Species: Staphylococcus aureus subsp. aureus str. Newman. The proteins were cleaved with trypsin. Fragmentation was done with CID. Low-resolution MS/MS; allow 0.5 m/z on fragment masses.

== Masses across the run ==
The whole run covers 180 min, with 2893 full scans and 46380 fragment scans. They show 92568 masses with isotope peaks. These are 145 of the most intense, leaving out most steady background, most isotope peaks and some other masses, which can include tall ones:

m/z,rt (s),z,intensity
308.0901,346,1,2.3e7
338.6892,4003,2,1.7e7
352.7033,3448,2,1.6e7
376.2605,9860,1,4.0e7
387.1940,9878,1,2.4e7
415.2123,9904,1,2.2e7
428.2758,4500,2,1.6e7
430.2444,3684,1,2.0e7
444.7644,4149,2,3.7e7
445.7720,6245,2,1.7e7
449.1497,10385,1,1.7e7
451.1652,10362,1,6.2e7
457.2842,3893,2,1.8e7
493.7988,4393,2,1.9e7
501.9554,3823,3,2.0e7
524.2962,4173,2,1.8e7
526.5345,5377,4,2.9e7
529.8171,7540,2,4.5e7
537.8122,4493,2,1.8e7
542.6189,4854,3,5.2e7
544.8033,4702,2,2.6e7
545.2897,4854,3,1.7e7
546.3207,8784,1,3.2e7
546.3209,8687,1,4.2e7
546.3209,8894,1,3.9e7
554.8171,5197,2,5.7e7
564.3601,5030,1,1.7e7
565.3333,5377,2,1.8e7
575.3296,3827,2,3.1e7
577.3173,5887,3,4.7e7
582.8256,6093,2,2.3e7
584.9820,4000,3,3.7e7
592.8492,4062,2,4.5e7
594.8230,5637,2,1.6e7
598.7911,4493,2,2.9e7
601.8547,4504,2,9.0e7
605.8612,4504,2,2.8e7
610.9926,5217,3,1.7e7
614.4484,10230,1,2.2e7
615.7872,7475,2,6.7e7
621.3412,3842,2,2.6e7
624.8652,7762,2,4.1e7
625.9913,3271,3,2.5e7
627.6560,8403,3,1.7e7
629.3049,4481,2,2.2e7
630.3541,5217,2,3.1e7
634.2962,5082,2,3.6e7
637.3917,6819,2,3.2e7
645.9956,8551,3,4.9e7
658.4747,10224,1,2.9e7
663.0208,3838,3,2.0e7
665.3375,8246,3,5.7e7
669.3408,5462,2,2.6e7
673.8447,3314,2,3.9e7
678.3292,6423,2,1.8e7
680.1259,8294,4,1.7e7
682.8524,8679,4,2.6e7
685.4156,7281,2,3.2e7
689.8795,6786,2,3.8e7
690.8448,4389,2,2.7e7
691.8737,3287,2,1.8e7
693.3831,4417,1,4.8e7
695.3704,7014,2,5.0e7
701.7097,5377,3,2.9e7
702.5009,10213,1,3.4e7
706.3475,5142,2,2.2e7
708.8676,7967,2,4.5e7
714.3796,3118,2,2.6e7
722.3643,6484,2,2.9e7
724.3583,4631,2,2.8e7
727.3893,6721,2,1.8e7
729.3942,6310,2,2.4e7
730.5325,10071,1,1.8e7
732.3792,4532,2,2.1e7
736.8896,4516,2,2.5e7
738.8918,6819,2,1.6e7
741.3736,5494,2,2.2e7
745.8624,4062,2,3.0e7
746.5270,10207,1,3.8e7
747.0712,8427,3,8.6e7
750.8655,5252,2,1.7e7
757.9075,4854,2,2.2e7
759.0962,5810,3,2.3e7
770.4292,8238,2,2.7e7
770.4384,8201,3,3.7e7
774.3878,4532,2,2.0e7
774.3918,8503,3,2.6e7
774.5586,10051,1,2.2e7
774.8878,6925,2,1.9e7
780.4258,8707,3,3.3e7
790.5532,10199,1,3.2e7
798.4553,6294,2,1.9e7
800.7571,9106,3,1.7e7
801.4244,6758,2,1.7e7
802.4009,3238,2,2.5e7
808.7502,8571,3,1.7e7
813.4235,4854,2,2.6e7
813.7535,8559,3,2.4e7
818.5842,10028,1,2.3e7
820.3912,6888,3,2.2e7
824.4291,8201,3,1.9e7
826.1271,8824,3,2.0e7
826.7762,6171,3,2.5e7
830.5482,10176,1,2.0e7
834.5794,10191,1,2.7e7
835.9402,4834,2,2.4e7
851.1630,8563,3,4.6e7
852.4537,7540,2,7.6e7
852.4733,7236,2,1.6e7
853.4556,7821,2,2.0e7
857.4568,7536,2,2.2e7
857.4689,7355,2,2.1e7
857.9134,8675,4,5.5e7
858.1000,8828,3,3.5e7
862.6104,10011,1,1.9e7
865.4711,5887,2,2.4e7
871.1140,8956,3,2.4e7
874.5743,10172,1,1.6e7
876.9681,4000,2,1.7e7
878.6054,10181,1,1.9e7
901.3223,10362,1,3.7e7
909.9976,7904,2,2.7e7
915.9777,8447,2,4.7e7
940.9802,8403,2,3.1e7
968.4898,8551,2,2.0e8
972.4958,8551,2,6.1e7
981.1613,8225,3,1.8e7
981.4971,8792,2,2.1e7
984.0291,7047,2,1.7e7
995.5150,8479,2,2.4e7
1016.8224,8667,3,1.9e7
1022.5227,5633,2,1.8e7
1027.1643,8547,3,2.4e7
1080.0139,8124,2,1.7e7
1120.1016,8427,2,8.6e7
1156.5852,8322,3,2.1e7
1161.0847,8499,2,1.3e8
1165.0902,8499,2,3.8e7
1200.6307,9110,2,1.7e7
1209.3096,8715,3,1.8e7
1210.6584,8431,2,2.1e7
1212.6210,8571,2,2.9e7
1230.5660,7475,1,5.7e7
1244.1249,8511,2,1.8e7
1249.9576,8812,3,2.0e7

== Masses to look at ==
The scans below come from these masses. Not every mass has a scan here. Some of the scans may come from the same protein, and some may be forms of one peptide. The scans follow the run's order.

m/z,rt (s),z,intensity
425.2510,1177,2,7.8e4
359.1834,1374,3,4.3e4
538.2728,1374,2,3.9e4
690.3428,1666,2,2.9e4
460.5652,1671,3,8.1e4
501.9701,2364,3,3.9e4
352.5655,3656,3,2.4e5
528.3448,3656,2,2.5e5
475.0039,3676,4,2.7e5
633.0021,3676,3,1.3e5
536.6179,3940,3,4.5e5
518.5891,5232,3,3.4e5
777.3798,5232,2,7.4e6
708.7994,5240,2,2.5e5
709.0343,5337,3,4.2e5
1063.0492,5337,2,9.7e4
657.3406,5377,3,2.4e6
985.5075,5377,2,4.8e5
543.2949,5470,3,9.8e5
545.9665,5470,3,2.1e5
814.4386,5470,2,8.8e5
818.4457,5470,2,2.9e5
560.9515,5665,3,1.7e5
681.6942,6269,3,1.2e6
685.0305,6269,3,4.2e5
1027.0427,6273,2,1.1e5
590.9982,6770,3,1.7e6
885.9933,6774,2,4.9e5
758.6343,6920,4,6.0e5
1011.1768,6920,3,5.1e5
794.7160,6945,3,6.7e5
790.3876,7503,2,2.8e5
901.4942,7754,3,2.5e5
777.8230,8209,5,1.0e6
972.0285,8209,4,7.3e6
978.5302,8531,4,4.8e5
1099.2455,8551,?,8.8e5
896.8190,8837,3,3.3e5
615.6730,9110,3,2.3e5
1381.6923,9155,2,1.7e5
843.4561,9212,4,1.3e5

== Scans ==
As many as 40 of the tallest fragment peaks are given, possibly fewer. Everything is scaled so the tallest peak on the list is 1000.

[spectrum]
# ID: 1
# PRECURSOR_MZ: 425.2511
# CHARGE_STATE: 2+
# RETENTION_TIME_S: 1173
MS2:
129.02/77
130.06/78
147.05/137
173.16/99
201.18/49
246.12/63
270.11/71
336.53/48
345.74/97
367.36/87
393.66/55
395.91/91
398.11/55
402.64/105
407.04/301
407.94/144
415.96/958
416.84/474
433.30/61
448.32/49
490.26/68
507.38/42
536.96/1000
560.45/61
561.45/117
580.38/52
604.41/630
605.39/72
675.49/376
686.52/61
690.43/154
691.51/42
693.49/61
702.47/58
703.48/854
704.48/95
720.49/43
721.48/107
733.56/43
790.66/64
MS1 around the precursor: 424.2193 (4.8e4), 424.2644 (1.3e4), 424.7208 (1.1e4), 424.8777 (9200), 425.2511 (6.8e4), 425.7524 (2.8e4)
Proposed sequence: RLYGNVK (confident, 99%)
Marked peaks: {"y1 +K": 147.05, "y2 +V": 246.12, "y5 +YGN": 580.38, "b2 +RL": 270.11, "b3 +Y": 433.30, "b4 +G": 490.26, "b5 +N": 604.41, "b6 +V": 703.48, "y1-NH3": 130.06, "parent-H2O++": 415.96, "b5 isotope": 605.39, "b6 isotope": 704.48}

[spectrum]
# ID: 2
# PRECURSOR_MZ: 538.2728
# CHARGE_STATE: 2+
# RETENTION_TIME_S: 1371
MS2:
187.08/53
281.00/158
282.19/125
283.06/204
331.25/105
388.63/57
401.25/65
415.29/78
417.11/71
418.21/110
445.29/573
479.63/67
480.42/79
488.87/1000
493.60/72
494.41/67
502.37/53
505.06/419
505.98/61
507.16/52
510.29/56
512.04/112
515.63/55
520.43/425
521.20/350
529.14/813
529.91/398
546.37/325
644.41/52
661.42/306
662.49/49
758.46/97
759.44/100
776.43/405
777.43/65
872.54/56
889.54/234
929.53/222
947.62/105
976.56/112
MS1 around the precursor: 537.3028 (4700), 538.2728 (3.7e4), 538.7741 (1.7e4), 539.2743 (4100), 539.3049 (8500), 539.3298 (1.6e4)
Proposed sequence: VSIDDRNEK (confident, 99%)
Marked peaks: {"y4": 546.37, "y5 +D": 661.42, "y5++": 331.25, "y6 +D": 776.43, "y7 +I": 889.54, "y7++": 445.29, "y8 +S": 976.56, "y8++": 488.87, "b2 +VS": 187.08, "b4 +ID": 415.29, "b8": 929.53, "y5-NH3": 644.41, "y6-H2O": 758.46, "y6-NH3": 759.44, "y7-NH3": 872.54, "a5": 502.37, "parent-H2O++": 529.14, "y5 isotope": 662.49, "y6 isotope": 777.43}

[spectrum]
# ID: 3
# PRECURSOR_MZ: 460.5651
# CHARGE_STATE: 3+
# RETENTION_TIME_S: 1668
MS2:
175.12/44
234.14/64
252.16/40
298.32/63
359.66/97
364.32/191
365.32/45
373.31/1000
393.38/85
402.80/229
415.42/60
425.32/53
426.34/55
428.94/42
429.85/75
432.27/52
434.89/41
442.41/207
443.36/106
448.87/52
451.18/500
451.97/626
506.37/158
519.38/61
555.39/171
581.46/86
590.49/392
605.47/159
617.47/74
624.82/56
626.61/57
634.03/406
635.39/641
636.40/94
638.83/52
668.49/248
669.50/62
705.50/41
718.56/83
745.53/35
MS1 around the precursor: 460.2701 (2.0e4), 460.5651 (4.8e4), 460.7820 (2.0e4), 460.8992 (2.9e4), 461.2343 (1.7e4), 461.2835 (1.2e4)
Proposed sequence: LSYRDPEDKEK (confident, 99%)
Marked peaks: {"y4": 519.38, "y6 +PE": 745.53, "y6++": 373.31, "y9++ +YRD": 590.49, "y10++ +S": 634.03, "b3 +LSY": 364.32, "b5 +RD": 635.39, "y9-H2O++": 581.46, "b3 isotope": 365.32, "b5 isotope": 636.40}

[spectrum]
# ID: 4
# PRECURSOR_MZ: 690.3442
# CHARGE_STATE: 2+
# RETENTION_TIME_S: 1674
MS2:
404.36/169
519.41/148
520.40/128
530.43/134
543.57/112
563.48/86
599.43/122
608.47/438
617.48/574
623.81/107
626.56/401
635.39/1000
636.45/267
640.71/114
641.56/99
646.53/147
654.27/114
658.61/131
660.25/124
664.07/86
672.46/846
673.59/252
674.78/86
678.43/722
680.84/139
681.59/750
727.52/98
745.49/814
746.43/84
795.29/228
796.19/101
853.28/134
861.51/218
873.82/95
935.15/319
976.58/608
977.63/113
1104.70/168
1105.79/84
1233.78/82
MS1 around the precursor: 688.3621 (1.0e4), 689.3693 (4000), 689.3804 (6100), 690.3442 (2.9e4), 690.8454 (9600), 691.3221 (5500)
Same neutral mass as scan 3, in a different charge state and at about the same time. The peaks in common include scan 3's b5, y4 and y6.
Proposed sequence: LSYRDPEDKEK (confident, 99%)
Marked peaks: {"y3 +KEK": 404.36, "y4 +D": 519.41, "y6 +PE": 745.49, "b4": 520.40, "b5 +D": 635.39, "b7 +PE": 861.51, "b8 +D": 976.58, "b9 +K": 1104.70, "b10 +E": 1233.78, "b10++ or b5-H2O": 617.48, "parent-H2O++": 681.59, "b5 isotope": 636.45, "y6 isotope": 746.43, "b8 isotope": 977.63, "b9 isotope": 1105.79}

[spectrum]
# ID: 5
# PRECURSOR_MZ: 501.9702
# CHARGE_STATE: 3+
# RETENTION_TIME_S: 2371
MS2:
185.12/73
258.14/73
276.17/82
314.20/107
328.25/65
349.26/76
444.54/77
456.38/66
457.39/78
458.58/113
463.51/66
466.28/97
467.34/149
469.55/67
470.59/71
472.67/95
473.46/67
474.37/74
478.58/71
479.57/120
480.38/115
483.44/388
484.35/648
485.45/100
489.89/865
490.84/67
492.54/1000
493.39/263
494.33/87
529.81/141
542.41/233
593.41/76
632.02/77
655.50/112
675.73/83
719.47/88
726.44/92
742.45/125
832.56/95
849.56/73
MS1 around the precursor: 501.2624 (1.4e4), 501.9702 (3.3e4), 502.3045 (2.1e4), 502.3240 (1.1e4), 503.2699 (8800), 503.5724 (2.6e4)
Proposed sequence: QINK(+8)DELIGK(+8)PPK(+8) (confident, 99%)
Marked peaks: {"y3 +PPK(+8)": 349.26, "y5 +GK(+8)": 542.41, "y6 +I": 655.50, "y11++": 632.02, "b4": 492.54, "b7 +DEL": 849.56, "b12++": 675.73, "y4-H2O": 467.34, "b4-H2O": 474.37, "b4 isotope": 493.39}

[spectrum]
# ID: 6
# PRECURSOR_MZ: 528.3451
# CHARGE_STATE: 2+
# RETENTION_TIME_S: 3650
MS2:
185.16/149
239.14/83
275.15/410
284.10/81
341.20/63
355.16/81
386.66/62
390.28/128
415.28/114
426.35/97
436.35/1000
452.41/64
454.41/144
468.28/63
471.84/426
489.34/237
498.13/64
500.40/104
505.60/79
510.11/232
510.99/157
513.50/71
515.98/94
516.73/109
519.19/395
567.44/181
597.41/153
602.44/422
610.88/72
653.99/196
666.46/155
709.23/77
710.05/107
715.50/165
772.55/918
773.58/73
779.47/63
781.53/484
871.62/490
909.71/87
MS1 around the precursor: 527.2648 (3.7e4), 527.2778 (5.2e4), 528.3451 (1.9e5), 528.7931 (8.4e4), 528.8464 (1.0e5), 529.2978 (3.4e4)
Proposed sequence: LAVGLLVDKK (confident, 99%)
Marked peaks: {"y2 +KK": 275.15, "y3 +D": 390.28, "y4 +V": 489.34, "y5 +L": 602.44, "y6 +L": 715.50, "y7 +G": 772.55, "y7++": 386.66, "y8 +V": 871.62, "y9++ +A": 471.84, "b2 +LA": 185.16, "b3 +V": 284.10, "b4 +G": 341.20, "b5 +L": 454.41, "b6 +L": 567.44, "b7 +V": 666.46, "b8 +D": 781.53, "b9 +K": 909.71, "a5": 426.35, "y8++ or b5-H2O": 436.35, "parent-H2O++": 519.19, "y7 isotope": 773.58}

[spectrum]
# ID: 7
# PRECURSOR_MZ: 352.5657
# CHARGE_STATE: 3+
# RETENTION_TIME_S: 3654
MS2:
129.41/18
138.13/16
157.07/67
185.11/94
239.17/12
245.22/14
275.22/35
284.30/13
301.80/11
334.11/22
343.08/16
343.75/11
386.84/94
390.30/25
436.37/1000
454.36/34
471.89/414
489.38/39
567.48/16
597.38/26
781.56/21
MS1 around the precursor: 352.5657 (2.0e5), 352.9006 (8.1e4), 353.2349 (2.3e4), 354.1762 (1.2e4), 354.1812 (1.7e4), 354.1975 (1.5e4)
Same neutral mass as scan 6, at another charge and at about the same time. The peaks in common include that scan's b5, b6, b8, y2, y3, y4, y7++ and y9++.
Proposed sequence: LAVGLLVDKK (confident, 99%)
Marked peaks: {"y2 +KK": 275.22, "y3 +D": 390.30, "y4 +V": 489.38, "y7++ +GLL": 386.84, "y8++ +V": 436.37, "y9++ +A": 471.89, "b2 +LA": 185.11, "b3 +V": 284.30, "b5 +GL": 454.36, "b6 +L": 567.48, "b7++ +V": 334.11, "b8 +D": 781.56, "a2": 157.07}

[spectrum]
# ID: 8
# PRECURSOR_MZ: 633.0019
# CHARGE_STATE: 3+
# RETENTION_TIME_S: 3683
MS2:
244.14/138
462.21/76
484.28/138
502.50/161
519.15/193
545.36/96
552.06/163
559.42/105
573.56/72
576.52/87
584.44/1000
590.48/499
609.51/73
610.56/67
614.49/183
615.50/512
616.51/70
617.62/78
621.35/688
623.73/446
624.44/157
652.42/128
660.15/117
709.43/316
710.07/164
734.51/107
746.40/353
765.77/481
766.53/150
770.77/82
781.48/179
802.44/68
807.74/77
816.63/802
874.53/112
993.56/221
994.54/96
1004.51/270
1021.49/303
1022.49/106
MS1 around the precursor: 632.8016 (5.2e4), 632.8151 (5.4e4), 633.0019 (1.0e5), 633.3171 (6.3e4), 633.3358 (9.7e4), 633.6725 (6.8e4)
Proposed sequence: GAHTIVTDRPDLAQQFK (confident, 99%)
Marked peaks: {"y5": 621.35, "y6 +L": 734.51, "y9++ +RPD": 552.06, "y10++ +D": 609.51, "y11++ +T": 660.15, "y12++ +V": 709.43, "y13++ +I": 765.77, "y14++ +T": 816.63, "y15+++ +H": 590.48, "b15++": 802.44, "b16+++ +F": 584.44, "b5-H2O": 462.21, "b11-H2O++": 573.56, "a7": 652.42}

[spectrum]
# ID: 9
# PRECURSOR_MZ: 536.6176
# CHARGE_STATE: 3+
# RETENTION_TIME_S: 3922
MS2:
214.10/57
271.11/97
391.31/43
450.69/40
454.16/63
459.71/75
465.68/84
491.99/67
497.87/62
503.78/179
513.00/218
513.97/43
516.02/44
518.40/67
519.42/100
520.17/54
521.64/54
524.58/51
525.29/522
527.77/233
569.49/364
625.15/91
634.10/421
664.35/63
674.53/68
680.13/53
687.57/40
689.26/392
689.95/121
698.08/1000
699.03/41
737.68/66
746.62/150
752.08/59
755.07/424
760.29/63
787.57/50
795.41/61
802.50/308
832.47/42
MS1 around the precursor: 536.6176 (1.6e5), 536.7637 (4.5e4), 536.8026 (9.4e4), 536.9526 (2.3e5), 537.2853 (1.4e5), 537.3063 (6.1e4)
Proposed sequence: VNQELNELHAEIAK (confident, 98%)
Marked peaks: {"y7++": 391.31, "y9++ +NE": 513.00, "y10++ +L": 569.49, "y11++ +E": 634.10, "y12++ +Q": 698.08, "y12+++": 465.68, "y13++ +N": 755.07, "b2 +VN": 214.10, "b4-NH3": 454.16, "y13+++ or y9-H2O++": 503.78, "y11-H2O++ or y11-NH3++": 625.15}

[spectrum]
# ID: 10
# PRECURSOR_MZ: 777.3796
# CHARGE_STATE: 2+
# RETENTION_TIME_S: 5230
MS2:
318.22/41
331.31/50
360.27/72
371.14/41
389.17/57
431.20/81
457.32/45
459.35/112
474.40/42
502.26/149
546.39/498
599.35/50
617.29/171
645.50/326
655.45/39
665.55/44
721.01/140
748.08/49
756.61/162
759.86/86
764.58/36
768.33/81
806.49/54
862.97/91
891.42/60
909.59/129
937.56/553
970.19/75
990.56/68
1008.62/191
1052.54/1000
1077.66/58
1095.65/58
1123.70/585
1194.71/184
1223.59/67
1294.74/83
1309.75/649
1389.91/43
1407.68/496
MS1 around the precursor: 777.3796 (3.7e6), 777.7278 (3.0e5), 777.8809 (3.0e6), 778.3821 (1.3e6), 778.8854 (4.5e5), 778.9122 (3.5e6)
Proposed sequence: IMDAADYEVSQAIK (confident, 99%)
Marked peaks: {"y3 +AIK": 331.31, "y4 +Q": 459.35, "y5 +S": 546.39, "y6 +V": 645.50, "y8 +YE": 937.56, "y9 +D": 1052.54, "y10 +A": 1123.70, "y11 +A": 1194.71, "y12 +D": 1309.75, "y12++": 655.45, "y13++ +M": 721.01, "b3 +IMD": 360.27, "b4 +A": 431.20, "b5 +A": 502.26, "b6 +D": 617.29, "b8 +YE": 909.59, "b9 +V": 1008.62, "b10 +S": 1095.65, "b11 +Q": 1223.59, "b12 +A": 1294.74, "b13 +I": 1407.68, "b6-H2O": 599.35, "b8-H2O": 891.42, "b9-H2O": 990.56, "b10-H2O": 1077.66, "a5": 474.40, "parent-H2O++": 768.33}

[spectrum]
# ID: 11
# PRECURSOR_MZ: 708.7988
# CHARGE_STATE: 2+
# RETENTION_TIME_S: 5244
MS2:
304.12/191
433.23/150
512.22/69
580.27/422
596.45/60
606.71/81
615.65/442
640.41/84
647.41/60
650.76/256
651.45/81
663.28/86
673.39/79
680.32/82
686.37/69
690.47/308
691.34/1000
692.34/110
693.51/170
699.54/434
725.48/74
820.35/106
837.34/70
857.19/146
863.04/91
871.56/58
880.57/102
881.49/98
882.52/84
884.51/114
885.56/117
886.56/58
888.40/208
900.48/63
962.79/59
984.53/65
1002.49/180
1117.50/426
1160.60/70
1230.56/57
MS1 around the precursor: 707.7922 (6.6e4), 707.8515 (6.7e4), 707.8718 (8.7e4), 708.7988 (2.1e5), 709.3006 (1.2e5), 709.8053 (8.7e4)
Proposed sequence: not identified

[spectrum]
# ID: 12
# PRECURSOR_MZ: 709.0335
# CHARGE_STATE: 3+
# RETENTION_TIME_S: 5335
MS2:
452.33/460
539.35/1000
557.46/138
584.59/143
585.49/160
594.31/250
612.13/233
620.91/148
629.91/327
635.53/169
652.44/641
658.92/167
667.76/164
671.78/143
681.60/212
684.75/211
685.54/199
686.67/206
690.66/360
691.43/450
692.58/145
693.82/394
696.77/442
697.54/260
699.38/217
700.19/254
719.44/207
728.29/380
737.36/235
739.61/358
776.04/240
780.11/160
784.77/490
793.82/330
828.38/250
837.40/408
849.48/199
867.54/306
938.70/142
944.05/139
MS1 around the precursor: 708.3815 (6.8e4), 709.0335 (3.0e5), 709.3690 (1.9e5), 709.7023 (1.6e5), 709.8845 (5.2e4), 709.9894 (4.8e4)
Proposed sequence: AFDK(+8)GTTTEDIAQSISPGLR(+10) (probable, 90%)
Marked peaks: {"y4": 452.33, "y5 +S": 539.35, "y6 +I": 652.44, "y7 +S": 739.61, "y8 +Q": 867.54, "y9 +A": 938.70, "b11++": 594.31, "b12++ +A": 629.91, "b13++ +Q": 693.82, "b14++ +S": 737.36, "b15++ +I": 793.82, "b16++ +S": 837.40, "y8-H2O": 849.48, "b11-H2O++": 585.49, "b12-H2O++": 620.91, "y16++ or b16-H2O++": 828.38}

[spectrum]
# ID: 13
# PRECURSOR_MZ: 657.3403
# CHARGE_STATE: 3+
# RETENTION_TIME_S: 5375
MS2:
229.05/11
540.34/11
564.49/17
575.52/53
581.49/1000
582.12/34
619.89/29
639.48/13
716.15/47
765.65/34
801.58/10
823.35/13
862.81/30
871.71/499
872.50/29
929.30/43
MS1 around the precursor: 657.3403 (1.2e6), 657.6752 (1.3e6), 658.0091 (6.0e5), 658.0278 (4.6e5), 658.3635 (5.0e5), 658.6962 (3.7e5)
Proposed sequence: IDPDVEVDKGTDALQNLK (probable, 90%)
Marked peaks: {"y7": 801.58, "y13++": 716.15, "y14++ +V": 765.65, "y16++ +PD": 871.71, "y16+++": 581.49, "y17++ +D": 929.30, "y17+++": 619.89, "b5": 540.34, "y16-H2O+++": 575.52}

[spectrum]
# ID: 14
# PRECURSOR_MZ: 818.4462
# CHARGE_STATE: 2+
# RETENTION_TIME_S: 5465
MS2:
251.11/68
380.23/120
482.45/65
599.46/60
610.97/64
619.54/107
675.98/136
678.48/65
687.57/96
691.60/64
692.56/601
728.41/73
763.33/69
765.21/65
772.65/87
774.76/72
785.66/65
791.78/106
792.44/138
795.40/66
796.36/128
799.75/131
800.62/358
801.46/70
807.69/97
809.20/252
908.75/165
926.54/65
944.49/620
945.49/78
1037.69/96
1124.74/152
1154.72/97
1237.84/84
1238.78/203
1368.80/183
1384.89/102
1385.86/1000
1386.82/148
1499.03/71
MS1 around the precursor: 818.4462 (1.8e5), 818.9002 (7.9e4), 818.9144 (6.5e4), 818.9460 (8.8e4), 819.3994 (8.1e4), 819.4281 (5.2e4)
Proposed sequence: HIFNSETDPITLIK(+8) (confident, 99%)
Marked peaks: {"y4": 482.45, "y6 +PI": 692.56, "y7 +D": 807.69, "y8 +T": 908.75, "y9 +E": 1037.69, "y10 +S": 1124.74, "y11 +N": 1238.78, "y12 +F": 1385.86, "y13 +I": 1499.03, "b2 +HI": 251.11, "b5 +FNS": 599.46, "b6 +E": 728.41, "b8 +TD": 944.49, "b10 +PI": 1154.72, "b12 +TL": 1368.80, "y11-H2O++": 610.97, "b3-H2O": 380.23, "b8-H2O": 926.54, "b12-H2O++": 675.98, "b8 isotope": 945.49, "y12 isotope": 1386.82}

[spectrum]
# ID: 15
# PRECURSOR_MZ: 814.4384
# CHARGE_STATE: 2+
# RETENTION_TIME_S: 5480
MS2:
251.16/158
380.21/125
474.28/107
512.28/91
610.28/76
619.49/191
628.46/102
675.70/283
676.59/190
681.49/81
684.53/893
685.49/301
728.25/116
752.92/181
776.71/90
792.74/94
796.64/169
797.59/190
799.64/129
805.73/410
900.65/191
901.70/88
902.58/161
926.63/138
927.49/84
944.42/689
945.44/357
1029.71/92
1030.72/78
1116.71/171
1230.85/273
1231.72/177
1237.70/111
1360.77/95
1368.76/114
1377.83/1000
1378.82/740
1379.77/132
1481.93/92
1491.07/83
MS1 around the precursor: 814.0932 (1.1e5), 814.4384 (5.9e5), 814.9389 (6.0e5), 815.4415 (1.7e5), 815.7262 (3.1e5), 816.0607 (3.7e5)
Relative to scan 14, the neutral mass is about 8.02 Da lighter. Shared peaks include that scan's b2, b8 and b12. Shifted by that mass: scan 14's y4 to 474.28, y6 to 684.53, y7 to 799.64, y8 to 900.65, y9 to 1029.71.
Proposed sequence: HIFNSETDPITLIK (confident, 99%)
Marked peaks: {"y4": 474.28, "y6 +PI": 684.53, "y7 +D": 799.64, "y8 +T": 900.65, "y9 +E": 1029.71, "y10 +S": 1116.71, "y11 +N": 1230.85, "y12 +F": 1377.83, "y13 +I": 1491.07, "b2 +HI": 251.16, "b4 +FN": 512.28, "b8": 944.42, "b11++ +PIT": 628.46, "b12 +L": 1368.76, "b13 +I": 1481.93, "y12-NH3": 1360.77, "b3-H2O": 380.21, "b11-H2O": 1237.70, "parent-H2O++": 805.73, "y6 isotope": 685.49, "y8 isotope": 901.70, "b8 isotope": 945.44, "y11 isotope": 1231.72, "y12 isotope": 1378.82}

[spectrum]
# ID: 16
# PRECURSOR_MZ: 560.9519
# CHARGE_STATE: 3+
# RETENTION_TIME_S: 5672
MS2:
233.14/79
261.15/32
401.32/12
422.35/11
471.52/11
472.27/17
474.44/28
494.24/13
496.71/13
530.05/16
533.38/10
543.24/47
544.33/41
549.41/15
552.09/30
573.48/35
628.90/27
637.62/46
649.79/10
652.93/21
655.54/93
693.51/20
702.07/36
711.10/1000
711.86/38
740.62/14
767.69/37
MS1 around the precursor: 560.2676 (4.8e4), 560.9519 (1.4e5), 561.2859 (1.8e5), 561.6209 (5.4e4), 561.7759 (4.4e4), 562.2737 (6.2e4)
Proposed sequence: FIFQSAEELGHGAFK (confident, 99%)
Marked peaks: {"y11++": 573.48, "y12++ +Q": 637.62, "y13++ +F": 711.10, "y13+++": 474.44, "b2 +FI": 261.15, "y13-H2O++": 702.07, "a2": 233.14}

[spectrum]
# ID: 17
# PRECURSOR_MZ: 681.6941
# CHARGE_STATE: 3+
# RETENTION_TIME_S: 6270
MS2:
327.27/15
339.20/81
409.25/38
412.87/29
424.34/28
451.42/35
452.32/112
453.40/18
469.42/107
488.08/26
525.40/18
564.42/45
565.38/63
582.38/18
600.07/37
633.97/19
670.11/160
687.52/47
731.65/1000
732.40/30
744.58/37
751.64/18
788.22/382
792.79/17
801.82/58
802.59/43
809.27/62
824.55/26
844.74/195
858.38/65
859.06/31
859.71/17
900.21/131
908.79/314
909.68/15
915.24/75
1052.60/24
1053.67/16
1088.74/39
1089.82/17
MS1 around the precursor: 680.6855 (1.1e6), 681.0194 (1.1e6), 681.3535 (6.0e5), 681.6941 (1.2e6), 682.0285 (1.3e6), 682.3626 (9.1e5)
Proposed sequence: QVQIIPVNVDLHYDYAR (confident, 99%)
Marked peaks: {"y3 +YAR": 409.25, "y5 +YD": 687.52, "y6 +H": 824.55, "y6++": 412.87, "y8 +DL": 1052.60, "y12++": 731.65, "y13++ +I": 788.22, "y14++ +I": 844.74, "y15++ +Q": 908.79, "b4": 469.42, "b3-NH3": 339.20, "b4-H2O": 451.42, "b4-NH3": 452.32, "b5-H2O": 564.42, "b5-NH3": 565.38, "b10-H2O": 1088.74, "b12-H2O++": 670.11, "b4-NH3 isotope": 453.40, "y8 isotope": 1053.67, "b10-H2O isotope": 1089.82}

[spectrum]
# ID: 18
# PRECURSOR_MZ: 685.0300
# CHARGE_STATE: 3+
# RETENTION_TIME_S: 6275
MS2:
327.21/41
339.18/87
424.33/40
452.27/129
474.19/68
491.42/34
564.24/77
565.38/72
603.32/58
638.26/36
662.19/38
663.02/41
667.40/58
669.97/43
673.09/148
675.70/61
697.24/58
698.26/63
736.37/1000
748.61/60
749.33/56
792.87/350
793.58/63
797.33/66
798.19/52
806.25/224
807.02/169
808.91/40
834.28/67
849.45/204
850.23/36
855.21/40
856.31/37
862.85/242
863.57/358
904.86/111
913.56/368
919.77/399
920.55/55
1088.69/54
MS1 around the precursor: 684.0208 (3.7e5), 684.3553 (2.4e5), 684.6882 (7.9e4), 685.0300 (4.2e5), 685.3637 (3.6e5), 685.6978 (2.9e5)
Against scan 17, the neutral mass is about 10.01 Da heavier. Moved by the same mass, divided by the ion's charge: scan 17's y5 to 697.24, y6 to 834.28, y12++ to 736.37, y13++ to 792.87, y14++ to 849.45.
Proposed sequence: QVQIIPVNVDLHYDYAR(+10) (confident, 99%)
Marked peaks: {"y5": 697.24, "y6 +H": 834.28, "y7++ +L": 474.19, "y10++ +NVD": 638.26, "y12++ +PV": 736.37, "y13++ +I": 792.87, "y14++ +I": 849.45, "y15++ +Q": 913.56, "b3-NH3": 339.18, "b4-NH3": 452.27, "b10-H2O": 1088.69, "y15-H2O++ or y15-NH3++": 904.86}

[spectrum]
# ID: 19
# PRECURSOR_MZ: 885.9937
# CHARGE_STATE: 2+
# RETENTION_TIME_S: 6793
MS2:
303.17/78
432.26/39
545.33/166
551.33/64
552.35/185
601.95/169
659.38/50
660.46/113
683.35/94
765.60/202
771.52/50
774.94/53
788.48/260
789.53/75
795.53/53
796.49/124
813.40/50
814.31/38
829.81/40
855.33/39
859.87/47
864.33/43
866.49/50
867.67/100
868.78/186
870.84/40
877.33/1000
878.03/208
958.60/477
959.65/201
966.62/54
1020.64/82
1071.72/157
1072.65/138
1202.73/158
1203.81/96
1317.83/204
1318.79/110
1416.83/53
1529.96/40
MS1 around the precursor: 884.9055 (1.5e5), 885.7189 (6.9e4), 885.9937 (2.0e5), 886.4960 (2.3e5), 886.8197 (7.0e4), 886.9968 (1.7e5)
Proposed sequence: QLLVDMIAVQDLEKR (confident, 99%)
Marked peaks: {"y2 +KR": 303.17, "y3 +E": 432.26, "y4 +L": 545.33, "y5 +D": 660.46, "y6 +Q": 788.48, "y8 +AV": 958.60, "y9 +I": 1071.72, "y10 +M": 1202.73, "y10++": 601.95, "y11 +D": 1317.83, "y11++": 659.38, "y12 +V": 1416.83, "y13 +L": 1529.96, "y13++": 765.60, "y6-NH3": 771.52, "b5-H2O": 551.33, "b5-NH3": 552.35, "b6-NH3": 683.35, "b7-H2O": 795.53, "b7-NH3": 796.49, "b8-H2O": 866.49, "b8-NH3": 867.67, "b9-NH3": 966.62, "parent-H2O++": 877.33, "y6 isotope": 789.53, "y8 isotope": 959.65, "y10 isotope": 1203.81, "y11 isotope": 1318.79}

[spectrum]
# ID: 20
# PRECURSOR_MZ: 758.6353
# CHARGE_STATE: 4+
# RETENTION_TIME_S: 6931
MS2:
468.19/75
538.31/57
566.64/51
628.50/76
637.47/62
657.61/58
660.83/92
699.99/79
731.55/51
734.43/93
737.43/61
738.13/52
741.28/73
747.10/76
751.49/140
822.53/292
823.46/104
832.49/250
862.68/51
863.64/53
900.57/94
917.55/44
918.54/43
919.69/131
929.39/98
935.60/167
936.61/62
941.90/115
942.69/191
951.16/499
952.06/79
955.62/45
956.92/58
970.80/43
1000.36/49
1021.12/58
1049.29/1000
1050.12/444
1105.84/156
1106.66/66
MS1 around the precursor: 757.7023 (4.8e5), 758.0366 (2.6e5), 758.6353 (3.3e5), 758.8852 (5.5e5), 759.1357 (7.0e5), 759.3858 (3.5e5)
Proposed sequence: YIVDKEVSMGYDHVYTPVLANVDLYK (probable, 90%)
Marked peaks: {"y4": 538.31, "y5 +V": 637.47, "y6 +N": 751.49, "y7 +A": 822.53, "y8 +L": 935.60, "y10++ +PV": 566.64, "y16++": 955.62, "b15++": 900.57, "b16++ +T": 951.16, "b18++ +PV": 1049.29, "b19++ +L": 1105.84, "b22+++ +ANV": 832.49, "y6-NH3": 734.43, "y7 isotope": 823.46, "y8 isotope": 936.61}

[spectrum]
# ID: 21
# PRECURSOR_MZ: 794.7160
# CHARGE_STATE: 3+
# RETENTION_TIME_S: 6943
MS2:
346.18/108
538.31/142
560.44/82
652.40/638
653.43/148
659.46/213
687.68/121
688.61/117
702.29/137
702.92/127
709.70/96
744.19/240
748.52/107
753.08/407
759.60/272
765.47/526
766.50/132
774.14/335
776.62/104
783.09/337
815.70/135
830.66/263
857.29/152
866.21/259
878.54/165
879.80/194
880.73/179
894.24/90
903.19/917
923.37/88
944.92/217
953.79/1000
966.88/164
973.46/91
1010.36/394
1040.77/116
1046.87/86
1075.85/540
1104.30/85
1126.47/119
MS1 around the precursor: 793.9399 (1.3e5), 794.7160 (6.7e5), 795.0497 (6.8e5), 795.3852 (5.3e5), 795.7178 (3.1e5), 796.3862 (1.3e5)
Proposed sequence: MTMITPIDKNDDELLNSFER (confident, 99%)
Marked peaks: {"y4": 538.31, "y5 +N": 652.40, "y6 +L": 765.47, "y7 +L": 878.54, "y15++": 903.19, "y16++ +T": 953.79, "y17++ +I": 1010.36, "y18++ +M": 1075.85, "y19++ +T": 1126.47, "b13++": 753.08, "b15++ +LL": 866.21, "b16++ +N": 923.37, "b17++ +S": 966.88, "b3-H2O": 346.18, "y5 isotope": 653.43, "y6 isotope": 766.50}

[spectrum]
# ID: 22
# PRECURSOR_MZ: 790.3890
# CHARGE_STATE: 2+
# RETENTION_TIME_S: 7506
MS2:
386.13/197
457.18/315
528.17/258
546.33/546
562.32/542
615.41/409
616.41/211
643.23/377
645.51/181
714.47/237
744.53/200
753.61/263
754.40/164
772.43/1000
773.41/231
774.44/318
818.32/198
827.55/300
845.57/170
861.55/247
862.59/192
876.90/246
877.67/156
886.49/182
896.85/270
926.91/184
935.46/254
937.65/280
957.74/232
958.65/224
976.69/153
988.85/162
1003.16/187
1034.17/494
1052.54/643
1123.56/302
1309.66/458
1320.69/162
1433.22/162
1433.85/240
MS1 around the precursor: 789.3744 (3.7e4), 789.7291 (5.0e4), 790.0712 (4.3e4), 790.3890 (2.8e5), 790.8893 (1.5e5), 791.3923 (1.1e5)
Relative to scan 10, the neutral mass is about 26.02 Da heavier. Shared peaks include that scan's y5, y6, y8, y9, y10 and y12. Shifted by that mass: scan 10's b3 to 386.13, b4 to 457.18, b5 to 528.17, b6 to 643.23, b8 to 935.46.
Proposed sequence: (+26)-IMDAADYEVSQAIK (probable, 90%)
Marked peaks: {"y5": 546.33, "y6 +V": 645.51, "y7 +E": 774.44, "y8 +Y": 937.65, "y9 +D": 1052.54, "y10 +A": 1123.56, "y10++": 562.32, "y12 +DA": 1309.66, "b3 +(+26)-IMD": 386.13, "b4 +A": 457.18, "b5 +A": 528.17, "b6 +D": 643.23, "b8 +YE": 935.46, "b12": 1320.69}

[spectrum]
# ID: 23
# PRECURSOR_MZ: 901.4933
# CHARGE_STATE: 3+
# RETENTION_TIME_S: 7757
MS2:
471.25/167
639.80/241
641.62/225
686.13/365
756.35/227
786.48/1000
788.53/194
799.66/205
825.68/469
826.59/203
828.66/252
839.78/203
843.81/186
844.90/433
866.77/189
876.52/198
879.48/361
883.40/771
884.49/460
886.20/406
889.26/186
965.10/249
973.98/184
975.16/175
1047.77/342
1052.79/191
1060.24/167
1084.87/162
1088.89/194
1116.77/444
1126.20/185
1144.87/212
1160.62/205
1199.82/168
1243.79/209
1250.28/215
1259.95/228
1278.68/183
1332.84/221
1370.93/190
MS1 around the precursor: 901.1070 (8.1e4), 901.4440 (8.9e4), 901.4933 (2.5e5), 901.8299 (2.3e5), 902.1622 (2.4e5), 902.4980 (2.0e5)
Proposed sequence: VKDYVDIVEIGTPIIYNEGLPAVK(cam) (unlikely, 20%) / VKDYVDIVEIGTPIIYNE(cam)GLPAVK (unlikely, 5%)
Positional isomers that this scan does not fully resolve.
Marked peaks for the leading candidate: {"y4": 471.25, "y6 +GL": 641.62, "y9 +YNE": 1047.77, "y10 +I": 1160.62, "y12 +PI": 1370.93, "y12++": 686.13, "y16++": 886.20, "b12": 1332.84, "b15++ +PII": 828.66, "b19++": 1060.24, "b20++ +L": 1116.77, "b23++ +PAV": 1250.28}

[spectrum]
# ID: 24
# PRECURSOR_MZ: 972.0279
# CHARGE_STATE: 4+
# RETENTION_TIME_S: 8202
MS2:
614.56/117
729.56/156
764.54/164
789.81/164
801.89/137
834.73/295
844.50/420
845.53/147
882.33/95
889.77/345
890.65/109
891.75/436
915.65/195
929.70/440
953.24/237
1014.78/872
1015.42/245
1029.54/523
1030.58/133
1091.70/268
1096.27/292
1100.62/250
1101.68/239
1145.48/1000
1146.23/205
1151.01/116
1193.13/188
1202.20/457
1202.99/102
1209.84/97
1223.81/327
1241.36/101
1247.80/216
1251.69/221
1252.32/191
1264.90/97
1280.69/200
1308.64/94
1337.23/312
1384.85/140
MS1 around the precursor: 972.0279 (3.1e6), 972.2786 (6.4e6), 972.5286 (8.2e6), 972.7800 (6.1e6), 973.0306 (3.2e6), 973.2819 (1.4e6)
Proposed sequence: VAVAGGIKPDTIKDIVAESPDLVIVGGGIANADDPVEAAK (probable, 90%)
Marked peaks: {"y6": 614.56, "y7 +D": 729.56, "y8 +D": 844.50, "y9 +A": 915.65, "y10 +N": 1029.54, "y11 +A": 1100.62, "y15": 1384.85, "b16++": 789.81, "b18++ +AE": 889.77, "b23++": 1145.48, "b25+++ +IV": 834.73, "b27++ +GG": 1308.64, "b28++ +G": 1337.23, "b28+++": 891.75, "b30+++ +IA": 953.24, "b32+++ +NA": 1014.78, "b38+++": 1223.81, "b25++ or y26-H2O++": 1251.69, "y8 isotope": 845.53, "y10 isotope": 1030.58}

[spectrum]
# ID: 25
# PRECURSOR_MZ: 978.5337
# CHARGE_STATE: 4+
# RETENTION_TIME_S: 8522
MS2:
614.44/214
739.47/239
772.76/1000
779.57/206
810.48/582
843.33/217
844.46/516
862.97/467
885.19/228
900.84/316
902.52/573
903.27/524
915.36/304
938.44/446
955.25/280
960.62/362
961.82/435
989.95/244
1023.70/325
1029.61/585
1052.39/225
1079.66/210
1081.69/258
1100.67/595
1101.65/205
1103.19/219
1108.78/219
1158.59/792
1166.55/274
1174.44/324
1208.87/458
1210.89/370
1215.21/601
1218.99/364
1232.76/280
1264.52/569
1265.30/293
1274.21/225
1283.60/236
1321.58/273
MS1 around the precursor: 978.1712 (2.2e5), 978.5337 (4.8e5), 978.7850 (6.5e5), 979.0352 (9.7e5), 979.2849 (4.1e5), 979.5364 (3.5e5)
Proposed sequence: unknown

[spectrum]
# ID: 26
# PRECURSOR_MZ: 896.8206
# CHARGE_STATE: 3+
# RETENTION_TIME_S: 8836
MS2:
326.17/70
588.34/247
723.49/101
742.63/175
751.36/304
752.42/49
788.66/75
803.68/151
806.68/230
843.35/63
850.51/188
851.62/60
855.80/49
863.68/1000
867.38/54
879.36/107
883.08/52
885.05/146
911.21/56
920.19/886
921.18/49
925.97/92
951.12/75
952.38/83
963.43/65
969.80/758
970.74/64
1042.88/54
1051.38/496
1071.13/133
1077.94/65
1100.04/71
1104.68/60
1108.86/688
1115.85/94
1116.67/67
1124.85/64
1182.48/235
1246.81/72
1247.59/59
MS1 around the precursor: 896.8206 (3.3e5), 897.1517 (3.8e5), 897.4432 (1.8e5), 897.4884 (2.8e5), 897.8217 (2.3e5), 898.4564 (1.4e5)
Proposed sequence: (+26)-IGEFDYVLNQPLYQLIEQVKPR (possible, 40%)
Marked peaks: {"y12++": 742.63, "y13++ +Q": 806.68, "y14++ +N": 863.68, "y15++ +L": 920.19, "y16++ +V": 969.80, "y17++ +Y": 1051.38, "y18++ +D": 1108.86, "y19++ +F": 1182.48, "y19+++": 788.66, "y20++ +E": 1246.81, "b3 +(+26)-IGE": 326.17, "b5 +FD": 588.34, "b6 +Y": 751.36, "b7 +V": 850.51, "b8 +L": 963.43, "a6": 723.49, "b6 isotope": 752.42}

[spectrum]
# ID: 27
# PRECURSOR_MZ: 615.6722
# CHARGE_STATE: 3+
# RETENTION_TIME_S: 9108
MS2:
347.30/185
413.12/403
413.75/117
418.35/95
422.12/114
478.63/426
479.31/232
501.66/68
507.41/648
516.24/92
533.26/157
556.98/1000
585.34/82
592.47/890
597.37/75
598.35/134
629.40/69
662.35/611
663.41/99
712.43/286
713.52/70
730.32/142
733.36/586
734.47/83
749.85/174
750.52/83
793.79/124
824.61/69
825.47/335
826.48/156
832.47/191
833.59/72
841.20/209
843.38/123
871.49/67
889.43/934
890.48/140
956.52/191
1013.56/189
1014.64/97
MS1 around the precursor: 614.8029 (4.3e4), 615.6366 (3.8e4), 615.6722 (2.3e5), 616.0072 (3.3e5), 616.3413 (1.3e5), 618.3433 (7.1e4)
Proposed sequence: (+26)-FGADVITILGVAEDASIK (possible, 45%)
Marked peaks: {"y3 +SIK": 347.30, "y4 +A": 418.35, "y5 +D": 533.26, "y6 +E": 662.35, "y7 +A": 733.36, "y8 +V": 832.47, "y9 +G": 889.43, "y10++ +L": 501.66, "b5": 516.24, "b6 +I": 629.40, "b7 +T": 730.32, "b8 +I": 843.38, "b9 +L": 956.52, "b9++": 478.63, "b10 +G": 1013.56, "b10++": 507.41, "b11++ +V": 556.98, "b12++ +A": 592.47, "b15++ +EDA": 749.85, "b16++ +S": 793.79, "y9-H2O": 871.49, "b7-H2O": 712.43, "b8-H2O": 825.47, "y6 isotope": 663.41, "b7-H2O isotope": 713.52, "y7 isotope": 734.47, "b8-H2O isotope": 826.48, "y8 isotope": 833.59, "y9 isotope": 890.48, "b10 isotope": 1014.64}

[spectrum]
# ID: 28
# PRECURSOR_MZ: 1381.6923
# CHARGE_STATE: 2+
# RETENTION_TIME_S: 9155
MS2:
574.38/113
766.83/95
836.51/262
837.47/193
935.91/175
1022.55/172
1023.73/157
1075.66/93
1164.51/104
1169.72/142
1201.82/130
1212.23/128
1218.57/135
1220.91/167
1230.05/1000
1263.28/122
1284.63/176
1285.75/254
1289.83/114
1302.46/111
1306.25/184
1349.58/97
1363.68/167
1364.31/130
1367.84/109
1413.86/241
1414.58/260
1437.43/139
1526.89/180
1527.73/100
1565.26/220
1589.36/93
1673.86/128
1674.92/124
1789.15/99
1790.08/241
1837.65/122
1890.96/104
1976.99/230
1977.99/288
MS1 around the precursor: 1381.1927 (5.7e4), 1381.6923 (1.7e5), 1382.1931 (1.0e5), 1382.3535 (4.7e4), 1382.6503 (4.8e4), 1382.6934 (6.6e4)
Proposed sequence: no reliable match

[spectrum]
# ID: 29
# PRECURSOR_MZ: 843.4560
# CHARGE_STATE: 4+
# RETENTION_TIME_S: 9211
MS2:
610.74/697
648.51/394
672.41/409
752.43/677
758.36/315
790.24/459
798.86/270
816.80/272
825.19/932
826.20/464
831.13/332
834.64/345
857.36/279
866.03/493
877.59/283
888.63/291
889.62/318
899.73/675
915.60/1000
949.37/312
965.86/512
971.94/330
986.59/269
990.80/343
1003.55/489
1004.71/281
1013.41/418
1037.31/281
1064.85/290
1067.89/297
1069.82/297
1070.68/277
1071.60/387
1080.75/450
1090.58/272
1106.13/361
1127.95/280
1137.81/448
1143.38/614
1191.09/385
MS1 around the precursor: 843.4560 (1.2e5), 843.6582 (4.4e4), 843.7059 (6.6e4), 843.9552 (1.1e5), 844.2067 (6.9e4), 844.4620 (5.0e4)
Proposed sequence: GVGGHAAKPEQC(cam)NDPVIVLAQLINSIQSIVSR (probable, 90%)
Marked peaks: {"y8": 889.62, "y9 +N": 1003.55, "y16++": 877.59, "y20++": 1090.58, "b17++": 866.03, "b18++ +V": 915.60, "b19++ +L": 971.94, "b19+++": 648.51, "b21++ +AQ": 1071.60, "b22++ +L": 1127.95, "b23+++ +I": 790.24, "b30+++": 1037.31, "y9-NH3": 986.59, "y9 isotope": 1004.71}

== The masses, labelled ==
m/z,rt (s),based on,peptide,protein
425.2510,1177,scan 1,RLYGNVK,thrS
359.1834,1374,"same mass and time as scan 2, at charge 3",VSIDDRNEK,thrS
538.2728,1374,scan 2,VSIDDRNEK,thrS
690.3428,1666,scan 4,LSYRDPEDKEK,thrS
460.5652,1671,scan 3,LSYRDPEDKEK,thrS
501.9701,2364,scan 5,QINK(+8)DELIGK(+8)PPK(+8),hprK
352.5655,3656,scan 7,LAVGLLVDKK,Uncharacterized protein (A0A0H3K7D8)
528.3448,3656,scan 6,LAVGLLVDKK,Uncharacterized protein (A0A0H3K7D8)
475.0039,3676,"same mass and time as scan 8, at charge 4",GAHTIVTDRPDLAQQFK,Uncharacterized protein (A0A0H3KFR4)
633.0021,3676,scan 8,GAHTIVTDRPDLAQQFK,Uncharacterized protein (A0A0H3KFR4)
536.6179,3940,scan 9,VNQELNELHAEIAK,femX
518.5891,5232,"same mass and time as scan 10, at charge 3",IMDAADYEVSQAIK,SAV0570
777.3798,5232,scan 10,IMDAADYEVSQAIK,SAV0570
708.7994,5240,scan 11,unlabelled,-
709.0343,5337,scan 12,AFDK(+8)GTTTEDIAQSISPGLR(+10),thrS
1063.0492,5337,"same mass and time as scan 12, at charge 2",AFDK(+8)GTTTEDIAQSISPGLR(+10),thrS
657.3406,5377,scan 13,IDPDVEVDKGTDALQNLK,femX
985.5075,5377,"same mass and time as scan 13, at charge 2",IDPDVEVDKGTDALQNLK,femX
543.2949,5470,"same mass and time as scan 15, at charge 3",HIFNSETDPITLIK,Uncharacterized protein (A0A0H3K7D8)
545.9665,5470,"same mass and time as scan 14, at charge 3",HIFNSETDPITLIK(+8),Uncharacterized protein (A0A0H3K7D8)
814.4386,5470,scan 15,HIFNSETDPITLIK,Uncharacterized protein (A0A0H3K7D8)
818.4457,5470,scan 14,HIFNSETDPITLIK(+8),Uncharacterized protein (A0A0H3K7D8)
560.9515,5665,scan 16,FIFQSAEELGHGAFK,Peptidase M20/M25/M40 family protein (A0A0H3KA43)
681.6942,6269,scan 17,QVQIIPVNVDLHYDYAR,thrS
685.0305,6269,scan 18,QVQIIPVNVDLHYDYAR(+10),thrS
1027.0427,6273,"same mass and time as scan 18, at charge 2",QVQIIPVNVDLHYDYAR(+10),thrS
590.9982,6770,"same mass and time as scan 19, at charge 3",QLLVDMIAVQDLEKR,SAV0570
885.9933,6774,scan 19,QLLVDMIAVQDLEKR,SAV0570
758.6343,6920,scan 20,YIVDKEVSMGYDHVYTPVLANVDLYK,thrS
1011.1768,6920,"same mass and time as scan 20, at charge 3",YIVDKEVSMGYDHVYTPVLANVDLYK,thrS
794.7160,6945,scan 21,MTMITPIDKNDDELLNSFER,femX
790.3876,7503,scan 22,(+26)-IMDAADYEVSQAIK,SAV0570
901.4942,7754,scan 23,VKDYVDIVEIGTPIIYNEGLPAVK(cam) (only a guess),"SAV0570, if the peptide is right"
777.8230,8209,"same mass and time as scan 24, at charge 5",VAVAGGIKPDTIKDIVAESPDLVIVGGGIANADDPVEAAK,SAV0570
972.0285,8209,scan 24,VAVAGGIKPDTIKDIVAESPDLVIVGGGIANADDPVEAAK,SAV0570
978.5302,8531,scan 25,unlabelled,-
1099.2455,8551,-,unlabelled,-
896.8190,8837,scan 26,(+26)-IGEFDYVLNQPLYQLIEQVKPR (only a guess),"a variant or close relative of femX, if the peptide is right"
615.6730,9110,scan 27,(+26)-FGADVITILGVAEDASIK (only a guess),"SAV0570, if the peptide is right"
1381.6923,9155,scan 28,unlabelled,-
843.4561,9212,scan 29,GVGGHAAKPEQC(cam)NDPVIVLAQLINSIQSIVSR,Peptidase M20/M25/M40 family protein (A0A0H3KA43)

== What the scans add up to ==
- Scans 1, 2, 3, 4, 12, 17, 18 and 20: 6 peptides of Threonine--tRNA ligase (thrS, A6QHL6). These scans cover residues 15-34, 87-93, 280-305, 422-432, 547-563 and 576-584 of its 645 residues.
- Scans 6, 7, 14 and 15: 2 peptides of Uncharacterized protein (NWMN_0632, A0A0H3K7D8). These scans cover residues 125-134 and 162-175 of its 205 residues.
- Scans 9, 13 and 21: 3 peptides of Lipid II:glycine glycyltransferase (femX, P0C1Q0). These scans cover residues 107-124, 146-165 and 242-255 of its 421 residues. Scan 26 may belong here too.
- Scans 10, 19, 22 and 24: 3 peptides of 3-hexulose-6-phosphate synthase (SAV0570, Q99W39). These scans cover residues 62-75, 105-119 and 162-201 of its 210 residues. Scans 23 and 27 may belong here too.
- Scans 16 and 29: 2 peptides of Peptidase M20/M25/M40 family protein (NWMN_2230, A0A0H3KA43). These scans cover residues 121-135 and 182-213 of its 373 residues.